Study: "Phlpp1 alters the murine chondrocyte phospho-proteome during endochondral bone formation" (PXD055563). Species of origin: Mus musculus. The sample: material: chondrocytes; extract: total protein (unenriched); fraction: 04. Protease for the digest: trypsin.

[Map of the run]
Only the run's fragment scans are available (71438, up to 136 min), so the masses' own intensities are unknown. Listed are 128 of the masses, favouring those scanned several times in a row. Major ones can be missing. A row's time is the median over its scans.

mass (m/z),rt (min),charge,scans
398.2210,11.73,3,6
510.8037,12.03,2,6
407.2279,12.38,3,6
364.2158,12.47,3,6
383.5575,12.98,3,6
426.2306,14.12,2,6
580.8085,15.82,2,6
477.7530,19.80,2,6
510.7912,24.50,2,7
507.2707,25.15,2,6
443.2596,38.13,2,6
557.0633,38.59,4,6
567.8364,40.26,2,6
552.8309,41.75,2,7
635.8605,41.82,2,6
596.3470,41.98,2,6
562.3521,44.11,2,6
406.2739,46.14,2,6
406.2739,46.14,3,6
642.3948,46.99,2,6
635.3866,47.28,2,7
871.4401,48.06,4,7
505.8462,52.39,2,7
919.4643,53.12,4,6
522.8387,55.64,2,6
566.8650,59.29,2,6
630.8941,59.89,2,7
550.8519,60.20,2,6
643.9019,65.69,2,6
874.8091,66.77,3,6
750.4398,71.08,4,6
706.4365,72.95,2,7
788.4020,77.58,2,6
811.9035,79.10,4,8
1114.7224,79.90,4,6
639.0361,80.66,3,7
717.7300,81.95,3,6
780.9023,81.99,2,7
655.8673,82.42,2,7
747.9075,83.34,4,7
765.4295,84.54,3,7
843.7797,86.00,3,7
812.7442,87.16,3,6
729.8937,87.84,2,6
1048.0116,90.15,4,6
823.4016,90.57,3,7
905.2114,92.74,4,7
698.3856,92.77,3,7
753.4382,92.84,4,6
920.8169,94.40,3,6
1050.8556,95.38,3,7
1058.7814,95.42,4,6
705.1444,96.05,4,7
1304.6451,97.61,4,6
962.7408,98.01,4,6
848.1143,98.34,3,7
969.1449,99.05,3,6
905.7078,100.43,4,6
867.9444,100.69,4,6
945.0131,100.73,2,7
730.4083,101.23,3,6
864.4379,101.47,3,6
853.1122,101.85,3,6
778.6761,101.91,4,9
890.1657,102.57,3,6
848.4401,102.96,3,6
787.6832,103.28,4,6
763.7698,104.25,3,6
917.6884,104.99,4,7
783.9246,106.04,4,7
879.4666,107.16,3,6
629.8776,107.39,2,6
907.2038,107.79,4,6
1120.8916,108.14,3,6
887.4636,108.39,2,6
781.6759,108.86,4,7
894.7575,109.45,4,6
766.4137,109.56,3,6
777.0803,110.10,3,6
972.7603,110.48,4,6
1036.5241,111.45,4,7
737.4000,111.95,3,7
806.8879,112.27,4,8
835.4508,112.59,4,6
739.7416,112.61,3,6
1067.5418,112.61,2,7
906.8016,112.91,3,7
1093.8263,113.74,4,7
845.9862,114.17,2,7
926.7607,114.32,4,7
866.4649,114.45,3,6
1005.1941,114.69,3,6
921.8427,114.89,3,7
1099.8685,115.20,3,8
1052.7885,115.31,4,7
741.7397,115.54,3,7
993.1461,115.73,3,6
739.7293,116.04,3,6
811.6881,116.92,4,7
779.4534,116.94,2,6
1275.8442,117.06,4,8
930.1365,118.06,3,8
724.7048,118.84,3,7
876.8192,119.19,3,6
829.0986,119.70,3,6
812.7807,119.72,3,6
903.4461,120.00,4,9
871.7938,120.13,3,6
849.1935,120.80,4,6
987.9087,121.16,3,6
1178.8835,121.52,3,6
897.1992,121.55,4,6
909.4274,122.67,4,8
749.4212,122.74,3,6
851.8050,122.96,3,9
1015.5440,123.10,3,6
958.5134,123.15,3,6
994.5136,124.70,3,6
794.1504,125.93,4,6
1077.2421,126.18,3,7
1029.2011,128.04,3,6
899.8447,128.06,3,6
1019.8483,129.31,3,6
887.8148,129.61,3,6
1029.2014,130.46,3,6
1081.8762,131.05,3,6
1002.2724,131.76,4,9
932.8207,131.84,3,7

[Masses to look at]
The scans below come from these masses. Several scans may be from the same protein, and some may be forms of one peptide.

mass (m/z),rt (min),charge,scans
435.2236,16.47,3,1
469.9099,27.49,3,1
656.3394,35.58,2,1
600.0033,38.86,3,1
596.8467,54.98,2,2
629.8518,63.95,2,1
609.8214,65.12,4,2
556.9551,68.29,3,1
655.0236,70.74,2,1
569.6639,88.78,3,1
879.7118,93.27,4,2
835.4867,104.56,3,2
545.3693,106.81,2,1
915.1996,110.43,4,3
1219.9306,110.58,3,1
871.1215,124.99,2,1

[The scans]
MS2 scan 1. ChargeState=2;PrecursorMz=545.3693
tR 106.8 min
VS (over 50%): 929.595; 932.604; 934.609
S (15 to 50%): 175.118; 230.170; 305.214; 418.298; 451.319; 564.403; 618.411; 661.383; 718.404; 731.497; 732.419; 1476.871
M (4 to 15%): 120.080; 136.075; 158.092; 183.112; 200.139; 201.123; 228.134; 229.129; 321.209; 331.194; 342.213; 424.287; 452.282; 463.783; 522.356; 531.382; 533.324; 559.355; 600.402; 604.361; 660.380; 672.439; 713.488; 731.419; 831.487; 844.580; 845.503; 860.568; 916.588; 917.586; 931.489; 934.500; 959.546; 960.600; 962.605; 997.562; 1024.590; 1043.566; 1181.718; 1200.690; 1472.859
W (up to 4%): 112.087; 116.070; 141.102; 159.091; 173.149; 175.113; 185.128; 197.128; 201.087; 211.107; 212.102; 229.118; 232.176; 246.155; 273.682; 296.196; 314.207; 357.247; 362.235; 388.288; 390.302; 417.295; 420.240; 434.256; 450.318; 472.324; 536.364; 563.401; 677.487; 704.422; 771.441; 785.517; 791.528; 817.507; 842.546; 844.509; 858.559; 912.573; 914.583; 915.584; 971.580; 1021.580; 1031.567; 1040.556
What it could be:
* (tmtpro)-LISLLAR (prob. 99%)
Peak labels: [(112.09, "immonium R-NH3"), (158.09, "y1-NH3+"), (175.12, "y1+"), (229.13, "y2-NH3+"), (246.16, "y2+"), (305.21, "intact tag"), (342.21, "y3-NH3+"), (390.30, "a1+"), (418.30, "b1+"), (472.32, "y4+"), (531.38, "b2+"), (536.36, "prec-H2O++"), (559.36, "y5+"), (600.40, "b3-H2O+"), (618.41, "b3+"), (672.44, "y6+"), (713.49, "b4-H2O+"), (731.50, "b4+"), (844.58, "b5+")]

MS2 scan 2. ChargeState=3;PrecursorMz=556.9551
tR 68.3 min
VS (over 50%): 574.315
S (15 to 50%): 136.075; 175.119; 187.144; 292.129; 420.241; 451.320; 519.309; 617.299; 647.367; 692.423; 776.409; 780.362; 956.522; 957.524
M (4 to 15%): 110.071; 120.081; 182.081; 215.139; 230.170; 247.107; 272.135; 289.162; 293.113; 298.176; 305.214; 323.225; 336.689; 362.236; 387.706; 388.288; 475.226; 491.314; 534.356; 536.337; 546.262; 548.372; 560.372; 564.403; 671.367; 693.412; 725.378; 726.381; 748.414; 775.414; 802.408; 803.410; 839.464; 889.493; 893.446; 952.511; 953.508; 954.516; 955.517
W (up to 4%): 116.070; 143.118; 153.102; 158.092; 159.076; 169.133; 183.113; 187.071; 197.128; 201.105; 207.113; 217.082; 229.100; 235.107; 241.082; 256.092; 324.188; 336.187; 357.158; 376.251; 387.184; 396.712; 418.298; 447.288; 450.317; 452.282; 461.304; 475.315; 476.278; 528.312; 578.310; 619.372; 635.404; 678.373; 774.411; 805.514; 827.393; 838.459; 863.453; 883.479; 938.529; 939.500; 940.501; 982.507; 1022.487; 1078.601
What it could be:
* (tmtpro)-DVQELYAAGENR (prob. 99%)
Peak labels: [(136.08, "immonium Y"), (158.09, "y1-NH3+"), (175.12, "y1+"), (272.14, "y2-NH3+"), (289.16, "y2+"), (305.21, "intact tag"), (420.24, "b1+"), (475.23, "y4+"), (491.31, "a2+"), (519.31, "b2+"), (546.26, "y5+"), (617.30, "y6+"), (619.37, "a3+"), (647.37, "b3+"), (748.41, "a4+"), (776.41, "b4+"), (780.36, "y7+"), (889.49, "b5+"), (893.45, "y8+"), (1022.49, "y9+")]

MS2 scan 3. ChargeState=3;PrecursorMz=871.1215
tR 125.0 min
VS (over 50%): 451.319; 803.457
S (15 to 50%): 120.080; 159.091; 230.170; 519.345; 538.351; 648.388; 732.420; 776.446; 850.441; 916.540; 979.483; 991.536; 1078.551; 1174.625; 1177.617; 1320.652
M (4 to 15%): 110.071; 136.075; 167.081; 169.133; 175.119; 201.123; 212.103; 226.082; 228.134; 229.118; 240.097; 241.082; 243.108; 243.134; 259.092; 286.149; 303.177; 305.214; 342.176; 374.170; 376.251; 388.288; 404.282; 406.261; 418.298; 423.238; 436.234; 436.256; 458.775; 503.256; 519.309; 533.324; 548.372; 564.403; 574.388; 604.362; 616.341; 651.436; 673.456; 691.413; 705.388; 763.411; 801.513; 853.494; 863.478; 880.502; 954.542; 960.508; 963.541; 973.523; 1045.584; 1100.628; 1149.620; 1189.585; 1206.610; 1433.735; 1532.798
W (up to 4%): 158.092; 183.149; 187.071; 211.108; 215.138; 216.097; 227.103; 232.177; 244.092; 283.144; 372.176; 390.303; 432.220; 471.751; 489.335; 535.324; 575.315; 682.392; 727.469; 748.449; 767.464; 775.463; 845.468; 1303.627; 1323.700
What it could be:
* (tmtpro)-TLEQSQWLNQVESFIAEQR via the M+1 peak (prob. 99%)
Peak labels: [(120.08, "immonium F"), (158.09, "y1-NH3+"), (159.09, "immonium W"), (175.12, "y1+"), (286.15, "y2-NH3+"), (303.18, "y2+"), (305.21, "intact tag"), (342.18, "int NQV"), (406.26, "b1+"), (432.22, "y3+"), (503.26, "y4+"), (519.35, "b2+"), (616.34, "y5+"), (648.39, "b3+"), (748.45, "a4+"), (763.41, "y6+"), (776.45, "b4+"), (845.47, "b5-H2O+"), (850.44, "y7+"), (863.48, "b5+"), (963.54, "a6+"), (973.52, "b6-H2O+"), (979.48, "y8+"), (991.54, "b6+"), (1078.55, "y9+"), (1149.62, "a7+"), (1177.62, "b7+"), (1189.59, "y10-NH3+"), (1206.61, "y10+"), (1303.63, "y11-NH3+"), (1320.65, "y11+"), (1433.74, "y12+"), (1532.80, "b10+")]

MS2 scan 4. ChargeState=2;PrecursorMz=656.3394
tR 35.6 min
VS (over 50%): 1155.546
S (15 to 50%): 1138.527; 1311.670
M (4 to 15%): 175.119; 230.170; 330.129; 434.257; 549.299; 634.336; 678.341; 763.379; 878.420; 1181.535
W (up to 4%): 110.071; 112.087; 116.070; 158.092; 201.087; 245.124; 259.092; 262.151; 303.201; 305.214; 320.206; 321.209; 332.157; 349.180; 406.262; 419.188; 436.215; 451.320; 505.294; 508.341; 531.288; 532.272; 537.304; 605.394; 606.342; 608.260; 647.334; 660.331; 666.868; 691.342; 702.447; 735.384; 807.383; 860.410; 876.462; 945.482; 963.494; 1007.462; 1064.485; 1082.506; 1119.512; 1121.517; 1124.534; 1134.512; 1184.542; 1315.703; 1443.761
What it could be:
* (tmtpro)-EAEEISSSR (prob. 99%)
Peak labels: [(112.09, "immonium R-NH3"), (158.09, "y1-NH3+"), (175.12, "y1+"), (245.12, "y2-NH3+"), (262.15, "y2+"), (305.21, "intact tag"), (330.13, "int AEE"), (332.16, "y3-NH3+"), (349.18, "y3+"), (406.26, "a1+"), (419.19, "y4-NH3+"), (434.26, "b1+"), (436.22, "y4+"), (505.29, "b2+"), (531.29, "y5-H2O+"), (532.27, "y5-NH3+"), (549.30, "y5+"), (606.34, "a3+"), (634.34, "b3+"), (647.33, "prec-H2O++"), (660.33, "y6-H2O+"), (678.34, "y6+"), (735.38, "a4+"), (763.38, "b4+"), (807.38, "y7+"), (860.41, "y8-H2O+"), (876.46, "b5+"), (878.42, "y8+"), (945.48, "b6-H2O+"), (963.49, "b6+"), (1311.67, "prec+")]

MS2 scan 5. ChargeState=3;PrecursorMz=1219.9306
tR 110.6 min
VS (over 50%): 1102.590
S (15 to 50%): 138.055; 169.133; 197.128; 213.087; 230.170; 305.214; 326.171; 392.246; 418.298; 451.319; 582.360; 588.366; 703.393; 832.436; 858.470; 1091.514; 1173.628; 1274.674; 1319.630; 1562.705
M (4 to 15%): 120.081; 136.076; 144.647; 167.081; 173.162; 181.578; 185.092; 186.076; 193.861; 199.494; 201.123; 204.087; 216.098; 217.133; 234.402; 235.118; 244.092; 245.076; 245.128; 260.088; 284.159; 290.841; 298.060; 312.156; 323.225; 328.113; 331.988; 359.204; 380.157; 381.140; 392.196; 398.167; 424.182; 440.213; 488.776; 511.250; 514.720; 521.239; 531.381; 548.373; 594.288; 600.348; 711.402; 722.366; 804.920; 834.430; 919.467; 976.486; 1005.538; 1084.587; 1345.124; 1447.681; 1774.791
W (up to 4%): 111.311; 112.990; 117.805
What it could be:
* (tmtpro)-SPVDESGDEVQDPDVPVENATAPFFEMK(tmtpro) (prob. 99%)
Peak labels: [(120.08, "immonium F"), (169.13, "int PV-CO"), (185.09, "int DP-CO"), (197.13, "int PV"), (213.09, "int DP"), (216.10, "int QD-CO"), (217.13, "int PF-CO"), (244.09, "int QD"), (245.08, "int DE"), (245.13, "int PF"), (260.09, "int SGD"), (305.21, "intact tag"), (312.16, "int PVD"), (326.17, "int PVE"), (328.11, "int DPD"), (392.20, "int PFF"), (392.25, "b1+"), (440.21, "int VQDP"), (451.32, "y1+"), (511.25, "int PVENA"), (521.24, "int PFFE"), (582.36, "y2+"), (588.37, "b3+"), (703.39, "b4+"), (711.40, "y3+"), (832.44, "b5+"), (858.47, "y4+"), (919.47, "b6+"), (976.49, "b7+"), (1005.54, "y5+"), (1084.59, "y6-H2O+"), (1091.51, "b8+"), (1102.59, "y6+"), (1173.63, "y7+"), (1274.67, "y8+"), (1319.63, "b10+"), (1447.68, "b11+"), (1562.71, "b12+"), (1774.79, "b14+")]

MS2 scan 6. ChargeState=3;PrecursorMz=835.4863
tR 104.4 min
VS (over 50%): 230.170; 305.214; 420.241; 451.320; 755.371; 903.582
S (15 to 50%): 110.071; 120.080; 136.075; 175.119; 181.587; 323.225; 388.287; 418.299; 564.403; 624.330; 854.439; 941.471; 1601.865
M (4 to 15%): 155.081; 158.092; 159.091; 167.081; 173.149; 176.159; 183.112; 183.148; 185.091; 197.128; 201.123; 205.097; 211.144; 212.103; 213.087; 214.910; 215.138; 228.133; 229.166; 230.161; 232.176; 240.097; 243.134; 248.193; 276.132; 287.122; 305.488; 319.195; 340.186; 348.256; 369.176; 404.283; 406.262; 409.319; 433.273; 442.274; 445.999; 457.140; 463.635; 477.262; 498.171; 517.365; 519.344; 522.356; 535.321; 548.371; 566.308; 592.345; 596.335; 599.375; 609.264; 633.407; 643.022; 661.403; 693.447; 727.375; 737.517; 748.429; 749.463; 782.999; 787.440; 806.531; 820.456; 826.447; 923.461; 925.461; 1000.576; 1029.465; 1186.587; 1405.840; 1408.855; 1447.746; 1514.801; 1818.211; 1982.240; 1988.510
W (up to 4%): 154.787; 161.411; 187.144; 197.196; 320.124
What it could be:
* (tmtpro)-N(deam)GFMVSPMK(tmtpro)PLEIK(tmtpro) (prob. 99%)
Peak labels: [(120.08, "immonium F"), (167.08, "int SP-H2O"), (183.15, "int PL-CO"), (185.09, "int SP"), (205.10, "int GF"), (211.14, "int PL"), (215.14, "int LE-CO"), (243.13, "int LE"), (305.21, "intact tag"), (340.19, "int PLE"), (420.24, "b1+"), (451.32, "y1+"), (477.26, "b2+"), (564.40, "y2+"), (596.34, "a3+"), (624.33, "b3+"), (661.40, "int PMK(tmtpro)"), (693.45, "y3+"), (727.38, "a4+"), (748.43, "int SPMK(tmtpro)"), (755.37, "b4+"), (806.53, "y4+"), (826.45, "a5+"), (854.44, "b5+"), (903.58, "y5+"), (923.46, "b6-H2O+"), (941.47, "b6+"), (1000.58, "int PMK(tmtpro)PLE"), (1601.87, "b9+")]

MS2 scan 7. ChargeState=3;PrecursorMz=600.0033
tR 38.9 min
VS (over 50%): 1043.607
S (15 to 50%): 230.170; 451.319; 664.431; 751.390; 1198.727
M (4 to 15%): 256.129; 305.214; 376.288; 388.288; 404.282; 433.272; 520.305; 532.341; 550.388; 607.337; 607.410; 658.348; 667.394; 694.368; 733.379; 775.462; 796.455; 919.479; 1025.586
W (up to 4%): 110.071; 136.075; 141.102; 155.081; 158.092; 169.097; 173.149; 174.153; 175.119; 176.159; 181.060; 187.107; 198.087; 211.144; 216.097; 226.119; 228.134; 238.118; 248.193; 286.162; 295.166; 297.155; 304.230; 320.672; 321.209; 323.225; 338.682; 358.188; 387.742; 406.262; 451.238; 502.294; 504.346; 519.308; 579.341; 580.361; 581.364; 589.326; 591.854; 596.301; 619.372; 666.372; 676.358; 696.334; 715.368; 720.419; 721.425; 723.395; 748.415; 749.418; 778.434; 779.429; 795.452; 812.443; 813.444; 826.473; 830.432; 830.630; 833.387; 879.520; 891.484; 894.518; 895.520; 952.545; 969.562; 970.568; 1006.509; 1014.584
What it could be:
* (tmtpro)-QSSSGPASQGGVK(tmtpro) (prob. 99%)
Peak labels: [(226.12, "int GPA"), (238.12, "int PAS-H2O"), (256.13, "int PAS"), (305.21, "intact tag"), (433.27, "b1+"), (451.32, "y1+"), (502.29, "b2-H2O+"), (520.31, "b2+"), (550.39, "y2+"), (579.34, "a3+"), (589.33, "b3-H2O+"), (607.34, "b3+"), (607.41, "y3+"), (664.43, "y4+"), (666.37, "a4+"), (676.36, "b4-H2O+"), (694.37, "b4+"), (723.40, "a5+"), (733.38, "b5-H2O+"), (751.39, "b5+"), (775.46, "y5-NH3+"), (830.43, "b6-H2O+"), (879.52, "y6+"), (891.48, "a7+"), (919.48, "b7+"), (1006.51, "b8+")]

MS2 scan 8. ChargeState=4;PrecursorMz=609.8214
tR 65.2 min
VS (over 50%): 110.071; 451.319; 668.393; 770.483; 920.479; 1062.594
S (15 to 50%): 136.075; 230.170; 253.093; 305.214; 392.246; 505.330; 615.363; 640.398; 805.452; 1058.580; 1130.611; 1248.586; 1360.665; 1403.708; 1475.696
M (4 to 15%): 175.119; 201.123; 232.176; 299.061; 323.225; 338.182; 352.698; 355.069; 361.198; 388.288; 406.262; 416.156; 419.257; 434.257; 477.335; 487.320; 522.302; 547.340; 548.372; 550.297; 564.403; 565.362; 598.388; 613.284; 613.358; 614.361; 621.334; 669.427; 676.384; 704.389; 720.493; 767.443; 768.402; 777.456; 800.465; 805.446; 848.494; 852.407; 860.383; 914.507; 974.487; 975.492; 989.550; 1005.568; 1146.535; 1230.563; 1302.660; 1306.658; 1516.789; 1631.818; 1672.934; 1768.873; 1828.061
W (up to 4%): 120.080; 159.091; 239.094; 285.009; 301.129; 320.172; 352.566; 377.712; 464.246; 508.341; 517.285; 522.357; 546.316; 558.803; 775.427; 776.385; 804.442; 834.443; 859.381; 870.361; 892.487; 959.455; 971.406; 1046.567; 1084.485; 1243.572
What it could be:
* (tmtpro)-SLYHDITGDTSGDYRK(tmtpro) (prob. 99%)
Peak labels: [(110.07, "immonium H"), (136.08, "immonium Y"), (253.09, "int HD"), (301.13, "int YH"), (305.21, "intact tag"), (320.17, "int YR"), (392.25, "b1+"), (416.16, "int YHD"), (434.26, "y4-H2O++"), (451.32, "y1+"), (477.34, "a2+"), (487.32, "b2-H2O+"), (505.33, "b2+"), (517.29, "b6++"), (558.80, "b7-H2O++"), (640.40, "a3+"), (668.39, "b3+"), (770.48, "y3+"), (776.39, "b12++"), (777.46, "a4+"), (805.45, "b4+"), (892.49, "a5+"), (920.48, "b5+"), (1130.61, "y7+"), (1302.66, "y9+"), (1306.66, "b9+"), (1403.71, "y10+"), (1516.79, "y11+"), (1631.82, "y12+"), (1768.87, "y13+")]

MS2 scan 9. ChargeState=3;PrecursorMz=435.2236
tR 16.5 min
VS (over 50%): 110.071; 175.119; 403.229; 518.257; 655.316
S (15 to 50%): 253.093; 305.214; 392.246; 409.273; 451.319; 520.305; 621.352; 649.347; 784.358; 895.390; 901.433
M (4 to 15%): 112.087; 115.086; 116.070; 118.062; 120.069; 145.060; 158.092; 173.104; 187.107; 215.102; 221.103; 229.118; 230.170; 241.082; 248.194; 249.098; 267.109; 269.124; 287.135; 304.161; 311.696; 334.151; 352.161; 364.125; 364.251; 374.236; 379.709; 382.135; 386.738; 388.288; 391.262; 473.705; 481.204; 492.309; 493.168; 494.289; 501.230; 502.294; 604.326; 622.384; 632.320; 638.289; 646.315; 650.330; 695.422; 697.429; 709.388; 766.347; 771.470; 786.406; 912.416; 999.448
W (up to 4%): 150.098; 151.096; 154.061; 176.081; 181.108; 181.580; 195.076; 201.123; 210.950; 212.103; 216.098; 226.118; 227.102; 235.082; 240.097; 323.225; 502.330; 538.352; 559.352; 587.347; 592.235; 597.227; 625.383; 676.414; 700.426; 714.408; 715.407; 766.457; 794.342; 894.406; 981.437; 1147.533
What it could be:
* (tmtpro)-SQEHDVER (prob. 99%)
Peak labels: [(110.07, "immonium H"), (112.09, "immonium R-NH3"), (158.09, "y1-NH3+"), (175.12, "y1+"), (187.11, "int DV-CO"), (201.12, "int VE-CO"), (215.10, "int DV"), (229.12, "int VE"), (249.10, "int EH-H2O"), (253.09, "int HD"), (267.11, "int EH"), (287.14, "y2-NH3+"), (304.16, "y2+"), (305.21, "intact tag"), (352.16, "int HDV"), (364.13, "int EHD-H2O"), (364.25, "a1+"), (382.14, "int EHD"), (392.25, "b1+"), (403.23, "y3+"), (481.20, "int EHDV"), (492.31, "a2+"), (501.23, "y4-NH3+"), (502.29, "b2-H2O+"), (518.26, "y4+"), (520.31, "b2+"), (621.35, "a3+"), (632.32, "b3-NH3+"), (638.29, "y5-NH3+"), (649.35, "b3+"), (655.32, "y5+"), (766.35, "y6-H2O+"), (784.36, "y6+"), (786.41, "b4+"), (894.41, "y7-H2O+"), (895.39, "y7-NH3+"), (901.43, "b5+"), (912.42, "y7+")]

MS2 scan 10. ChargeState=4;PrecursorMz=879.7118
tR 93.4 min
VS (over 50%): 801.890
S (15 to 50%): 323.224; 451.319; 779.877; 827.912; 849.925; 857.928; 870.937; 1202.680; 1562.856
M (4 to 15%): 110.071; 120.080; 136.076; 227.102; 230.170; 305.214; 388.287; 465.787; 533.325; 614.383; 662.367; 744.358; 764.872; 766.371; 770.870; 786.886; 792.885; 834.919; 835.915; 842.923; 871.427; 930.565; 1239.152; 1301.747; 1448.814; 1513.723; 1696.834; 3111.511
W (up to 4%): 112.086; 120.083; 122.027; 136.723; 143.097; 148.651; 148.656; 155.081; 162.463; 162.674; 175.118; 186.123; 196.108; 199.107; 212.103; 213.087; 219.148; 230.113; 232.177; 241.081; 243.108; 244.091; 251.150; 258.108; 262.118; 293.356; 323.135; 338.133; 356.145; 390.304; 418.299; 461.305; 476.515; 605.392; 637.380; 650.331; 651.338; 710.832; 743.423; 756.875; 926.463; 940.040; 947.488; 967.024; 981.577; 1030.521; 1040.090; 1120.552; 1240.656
What it could be:
* (tmtpro)-RLLGADSANVFNIQEPEETAANQEYK(tmtpro) (prob. 90%)
Peak labels: [(112.09, "immonium R-NH3"), (120.08, "immonium F"), (136.08, "immonium Y"), (244.09, "int GAD"), (305.21, "intact tag"), (338.13, "int EPE-H2O"), (356.15, "int EPE"), (451.32, "y1+"), (465.79, "b6++"), (614.38, "y2+"), (743.42, "y3+"), (930.57, "b6+"), (967.02, "b15++"), (1202.68, "b9+"), (1301.75, "b10+"), (1448.81, "b11+"), (1562.86, "b12+")]

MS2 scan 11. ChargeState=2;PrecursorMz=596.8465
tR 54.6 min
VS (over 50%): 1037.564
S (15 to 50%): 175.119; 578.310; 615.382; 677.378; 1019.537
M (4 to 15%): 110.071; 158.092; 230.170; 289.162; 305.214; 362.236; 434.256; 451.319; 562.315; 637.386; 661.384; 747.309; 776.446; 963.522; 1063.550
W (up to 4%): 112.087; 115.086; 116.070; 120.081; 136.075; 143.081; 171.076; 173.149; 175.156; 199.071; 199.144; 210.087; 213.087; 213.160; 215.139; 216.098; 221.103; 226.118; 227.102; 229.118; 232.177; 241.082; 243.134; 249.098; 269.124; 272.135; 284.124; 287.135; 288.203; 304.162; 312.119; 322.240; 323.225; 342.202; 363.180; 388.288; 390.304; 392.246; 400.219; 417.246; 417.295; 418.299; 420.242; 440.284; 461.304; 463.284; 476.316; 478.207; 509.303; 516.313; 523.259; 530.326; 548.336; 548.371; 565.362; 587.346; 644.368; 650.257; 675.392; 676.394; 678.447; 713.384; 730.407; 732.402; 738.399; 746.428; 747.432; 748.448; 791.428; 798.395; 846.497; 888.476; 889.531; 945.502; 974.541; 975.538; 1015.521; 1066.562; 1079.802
What it could be:
* (tmtpro)-GTDVVLER (prob. 99%)
Peak labels: [(112.09, "immonium R-NH3"), (158.09, "y1-NH3+"), (175.12, "y1+"), (287.14, "y2-NH3+"), (304.16, "y2+"), (305.21, "intact tag"), (342.20, "int VLE"), (362.24, "b1+"), (400.22, "y3-NH3+"), (417.25, "y3+"), (463.28, "b2+"), (516.31, "y4+"), (578.31, "b3+"), (615.38, "y5+"), (677.38, "b4+"), (713.38, "y6-NH3+"), (730.41, "y6+"), (748.45, "a5+"), (776.45, "b5+"), (889.53, "b6+")]
Probable co-eluting peptide: (tmtpro)-GVSQAVEHINK(tmtpro) [z=3] - y1+ 451.32, b2+ 461.30, b3+ 548.34, y2+ 565.36, b4+ 676.39, y3+ 678.45, b5+ 747.43, b6+ 846.50, b7+ 975.54

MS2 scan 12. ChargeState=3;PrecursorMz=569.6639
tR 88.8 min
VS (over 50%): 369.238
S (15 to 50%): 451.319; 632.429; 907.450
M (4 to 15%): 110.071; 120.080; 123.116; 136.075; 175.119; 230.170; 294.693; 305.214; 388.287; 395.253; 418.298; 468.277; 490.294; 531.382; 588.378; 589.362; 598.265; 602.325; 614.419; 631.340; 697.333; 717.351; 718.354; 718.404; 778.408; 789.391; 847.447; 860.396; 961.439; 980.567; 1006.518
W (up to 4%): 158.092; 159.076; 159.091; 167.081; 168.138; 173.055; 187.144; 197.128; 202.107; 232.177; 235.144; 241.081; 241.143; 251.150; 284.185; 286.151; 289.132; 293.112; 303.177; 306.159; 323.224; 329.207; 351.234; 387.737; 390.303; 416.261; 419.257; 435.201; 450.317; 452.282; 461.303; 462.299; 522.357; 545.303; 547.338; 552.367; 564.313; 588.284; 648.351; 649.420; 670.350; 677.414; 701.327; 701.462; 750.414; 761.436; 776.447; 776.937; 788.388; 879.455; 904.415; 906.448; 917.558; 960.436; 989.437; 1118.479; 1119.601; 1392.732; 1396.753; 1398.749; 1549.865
What it could be:
* (tmtpro)-YYFEVLHK(tmtpro) (prob. 99%)
Peak labels: [(110.07, "immonium H"), (120.08, "immonium F"), (136.08, "immonium Y"), (294.69, "y2++"), (305.21, "intact tag"), (351.23, "y3++"), (451.32, "y1+"), (468.28, "b1+"), (588.38, "y2+"), (631.34, "b2+"), (701.46, "y3+"), (750.41, "a3+"), (778.41, "b3+"), (879.46, "a4+"), (907.45, "b4+"), (1006.52, "b5+"), (1119.60, "b6+")]

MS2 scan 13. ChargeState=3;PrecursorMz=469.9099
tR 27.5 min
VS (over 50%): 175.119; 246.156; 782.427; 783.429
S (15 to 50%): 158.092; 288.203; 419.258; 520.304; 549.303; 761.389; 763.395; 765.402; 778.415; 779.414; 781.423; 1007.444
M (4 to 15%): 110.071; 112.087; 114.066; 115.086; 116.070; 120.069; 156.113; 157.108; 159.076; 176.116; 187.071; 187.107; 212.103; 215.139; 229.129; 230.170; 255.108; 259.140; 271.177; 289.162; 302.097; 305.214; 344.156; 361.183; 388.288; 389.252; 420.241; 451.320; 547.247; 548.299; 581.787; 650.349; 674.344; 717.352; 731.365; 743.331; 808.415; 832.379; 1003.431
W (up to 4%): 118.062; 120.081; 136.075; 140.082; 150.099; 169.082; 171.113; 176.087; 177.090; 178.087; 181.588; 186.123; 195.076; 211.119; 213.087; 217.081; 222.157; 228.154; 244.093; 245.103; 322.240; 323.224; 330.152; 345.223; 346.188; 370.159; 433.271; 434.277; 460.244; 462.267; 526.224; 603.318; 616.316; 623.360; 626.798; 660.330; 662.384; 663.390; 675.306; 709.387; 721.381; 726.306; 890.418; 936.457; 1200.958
What it could be:
* (tmtpro)-DRDGLGEDAR (prob. 99%)
Peak labels: [(112.09, "immonium R-NH3"), (157.11, "y1-H2O+"), (158.09, "y1-NH3+"), (175.12, "y1+"), (229.13, "y2-NH3+"), (246.16, "y2+"), (302.10, "int GED"), (305.21, "intact tag"), (344.16, "y3-NH3+"), (346.19, "b3++"), (361.18, "y3+"), (420.24, "b1+"), (547.25, "y5+"), (581.79, "b8++"), (660.33, "y6+"), (674.34, "b3-NH3+"), (717.35, "y7+"), (731.37, "b4-NH3+"), (832.38, "y8+")]

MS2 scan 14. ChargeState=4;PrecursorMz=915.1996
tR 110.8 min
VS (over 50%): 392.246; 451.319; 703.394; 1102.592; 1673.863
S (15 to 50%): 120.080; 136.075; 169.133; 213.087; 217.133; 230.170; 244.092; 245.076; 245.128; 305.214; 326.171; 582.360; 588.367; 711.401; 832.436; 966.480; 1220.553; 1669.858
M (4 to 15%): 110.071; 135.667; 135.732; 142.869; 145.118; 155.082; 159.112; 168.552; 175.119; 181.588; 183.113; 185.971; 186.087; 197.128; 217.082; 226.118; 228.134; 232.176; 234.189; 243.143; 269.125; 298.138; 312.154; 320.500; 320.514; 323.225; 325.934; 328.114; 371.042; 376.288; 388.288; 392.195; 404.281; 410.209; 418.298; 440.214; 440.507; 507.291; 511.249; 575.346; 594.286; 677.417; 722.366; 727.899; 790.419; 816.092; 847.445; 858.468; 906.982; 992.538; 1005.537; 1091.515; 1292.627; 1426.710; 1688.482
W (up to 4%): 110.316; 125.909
The same neutral mass as scan 5, at another charge and at about the same time. The peaks in common include that scan's b5+, b8+, y1+, y2+, y3+, y4+, y5+ and y6+.
What it could be:
* (tmtpro)-SPVDESGDEVQDPDVPVENATAPFFEMK(tmtpro) (prob. 90%)
Peak labels: [(120.08, "immonium F"), (305.21, "intact tag"), (312.15, "int PVD"), (326.17, "int PVE"), (328.11, "int DPD"), (392.20, "int PFF"), (392.25, "b1+"), (440.21, "int VQDP"), (451.32, "y1+"), (511.25, "int PVENA"), (582.36, "y2+"), (588.37, "b3+"), (703.39, "b4+"), (711.40, "y3+"), (832.44, "b5+"), (858.47, "y4+"), (1005.54, "y5+"), (1091.52, "b8+"), (1102.59, "y6+"), (1220.55, "b9+"), (1669.86, "y12-H2O+")]

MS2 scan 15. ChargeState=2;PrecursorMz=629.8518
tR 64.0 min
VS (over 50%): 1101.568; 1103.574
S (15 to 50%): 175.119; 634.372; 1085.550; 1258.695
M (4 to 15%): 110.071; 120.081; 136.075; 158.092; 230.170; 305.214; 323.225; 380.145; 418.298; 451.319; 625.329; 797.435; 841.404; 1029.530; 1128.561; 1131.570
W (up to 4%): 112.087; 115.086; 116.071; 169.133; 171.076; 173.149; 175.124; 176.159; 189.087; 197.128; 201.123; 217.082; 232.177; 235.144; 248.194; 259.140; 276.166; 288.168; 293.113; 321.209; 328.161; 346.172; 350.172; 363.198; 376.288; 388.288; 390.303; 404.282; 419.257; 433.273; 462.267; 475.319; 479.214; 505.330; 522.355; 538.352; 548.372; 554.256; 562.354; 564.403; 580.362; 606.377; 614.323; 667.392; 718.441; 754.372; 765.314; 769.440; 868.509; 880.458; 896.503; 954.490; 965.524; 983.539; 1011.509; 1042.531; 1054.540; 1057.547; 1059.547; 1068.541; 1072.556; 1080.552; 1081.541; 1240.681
What it could be:
* (tmtpro)-LSEYVSTR (prob. 99%)
Peak labels: [(112.09, "immonium R-NH3"), (136.08, "immonium Y"), (158.09, "y1-NH3+"), (175.12, "y1+"), (259.14, "y2-NH3+"), (276.17, "y2+"), (305.21, "intact tag"), (346.17, "y3-NH3+"), (350.17, "int YVS"), (363.20, "y3+"), (380.15, "int SEY"), (390.30, "a1+"), (418.30, "b1+"), (462.27, "y4+"), (479.21, "int SEYV"), (505.33, "b2+"), (606.38, "a3+"), (625.33, "y5+"), (634.37, "b3+"), (754.37, "y6+"), (769.44, "a4+"), (797.44, "b4+"), (841.40, "y7+"), (868.51, "a5+"), (896.50, "b5+"), (965.52, "b6-H2O+"), (983.54, "b6+"), (1258.70, "prec+")]

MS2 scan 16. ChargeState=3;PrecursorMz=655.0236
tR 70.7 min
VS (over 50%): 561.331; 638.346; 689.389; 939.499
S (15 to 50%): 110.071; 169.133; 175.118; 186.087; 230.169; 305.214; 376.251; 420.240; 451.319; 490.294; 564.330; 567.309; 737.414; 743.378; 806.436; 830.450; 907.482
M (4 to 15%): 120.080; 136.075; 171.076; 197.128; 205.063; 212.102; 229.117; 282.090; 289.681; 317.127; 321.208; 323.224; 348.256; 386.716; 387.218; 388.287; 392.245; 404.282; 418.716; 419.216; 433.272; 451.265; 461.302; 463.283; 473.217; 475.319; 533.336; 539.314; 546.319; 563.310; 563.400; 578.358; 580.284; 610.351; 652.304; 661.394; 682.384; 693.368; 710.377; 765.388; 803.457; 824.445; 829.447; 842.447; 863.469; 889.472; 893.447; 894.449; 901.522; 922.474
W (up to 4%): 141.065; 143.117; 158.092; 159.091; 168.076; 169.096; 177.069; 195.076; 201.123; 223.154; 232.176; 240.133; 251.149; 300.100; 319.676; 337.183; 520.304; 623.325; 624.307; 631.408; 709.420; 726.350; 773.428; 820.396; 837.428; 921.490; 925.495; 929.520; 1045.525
What it could be:
* (tmtpro)-DFAVSTVPVSGSSHLR (prob. 99%)
Peak labels: [(110.07, "immonium H"), (120.08, "immonium F"), (158.09, "y1-NH3+"), (175.12, "y1+"), (305.21, "intact tag"), (392.25, "a1+"), (420.24, "b1+"), (539.31, "a2+"), (567.31, "b2+"), (610.35, "a3+"), (638.35, "b3+"), (709.42, "a4+"), (726.35, "y7-NH3+"), (737.41, "b4+"), (743.38, "y7+"), (806.44, "b5-H2O+"), (824.45, "b5+"), (842.45, "y8+"), (907.48, "b6-H2O+"), (921.49, "y9-H2O+"), (922.47, "y9-NH3+"), (925.50, "b6+"), (939.50, "y9+")]

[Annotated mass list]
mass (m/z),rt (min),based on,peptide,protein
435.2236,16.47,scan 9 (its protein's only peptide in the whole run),(tmtpro)-SQEHDVER,Hrct1 (rests on one peptide)
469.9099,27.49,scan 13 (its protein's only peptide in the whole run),(tmtpro)-DRDGLGEDAR,Pex6 (rests on one peptide)
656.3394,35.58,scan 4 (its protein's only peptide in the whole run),(tmtpro)-EAEEISSSR,Cog8 (rests on one peptide)
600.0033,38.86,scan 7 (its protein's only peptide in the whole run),(tmtpro)-QSSSGPASQGGVK(tmtpro),Nelfe (rests on one peptide)
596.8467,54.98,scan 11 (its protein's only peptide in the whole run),(tmtpro)-GTDVVLER,Habp4 (rests on one peptide)
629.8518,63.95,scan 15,(tmtpro)-LSEYVSTR,B4galnt3
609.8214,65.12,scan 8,(tmtpro)-SLYHDITGDTSGDYRK(tmtpro),Anxa11
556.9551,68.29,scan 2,(tmtpro)-DVQELYAAGENR,Anxa11
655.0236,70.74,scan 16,(tmtpro)-DFAVSTVPVSGSSHLR,Ddah2
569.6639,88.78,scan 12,(tmtpro)-YYFEVLHK(tmtpro),B4galnt3
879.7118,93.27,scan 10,(tmtpro)-RLLGADSANVFNIQEPEETAANQEYK(tmtpro),Palld (or a close relative)
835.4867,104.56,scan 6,(tmtpro)-N(deam)GFMVSPMK(tmtpro)PLEIK(tmtpro),Dpp9
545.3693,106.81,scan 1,(tmtpro)-LISLLAR,Nisch
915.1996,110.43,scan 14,(tmtpro)-SPVDESGDEVQDPDVPVENATAPFFEMK(tmtpro),Palld (or a close relative)
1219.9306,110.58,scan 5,(tmtpro)-SPVDESGDEVQDPDVPVENATAPFFEMK(tmtpro),Palld (or a close relative)
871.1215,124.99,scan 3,(tmtpro)-TLEQSQWLNQVESFIAEQR via the M+1 peak,B4galnt3

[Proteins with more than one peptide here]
- Scans 2 and 8: 2 peptides of Annexin A11 (Anxa11, P97384). These scans cover residues 358-369 and 478-493 of its 503 residues.
- Scans 3, 12 and 15: 3 peptides of Beta-1,4-N-acetylgalactosaminyltransferase 3 (B4galnt3, Q6L8S8). These scans cover residues 243-250, 546-564 and 713-720 of its 986 residues.
- Scans 5, 10 and 14: 2 peptides of Isoform 3 of Palladin (Palld, Q9ET54-3). These scans cover residues 215-240 and 259-286 of its 663 residues. Each could also come from a close relative.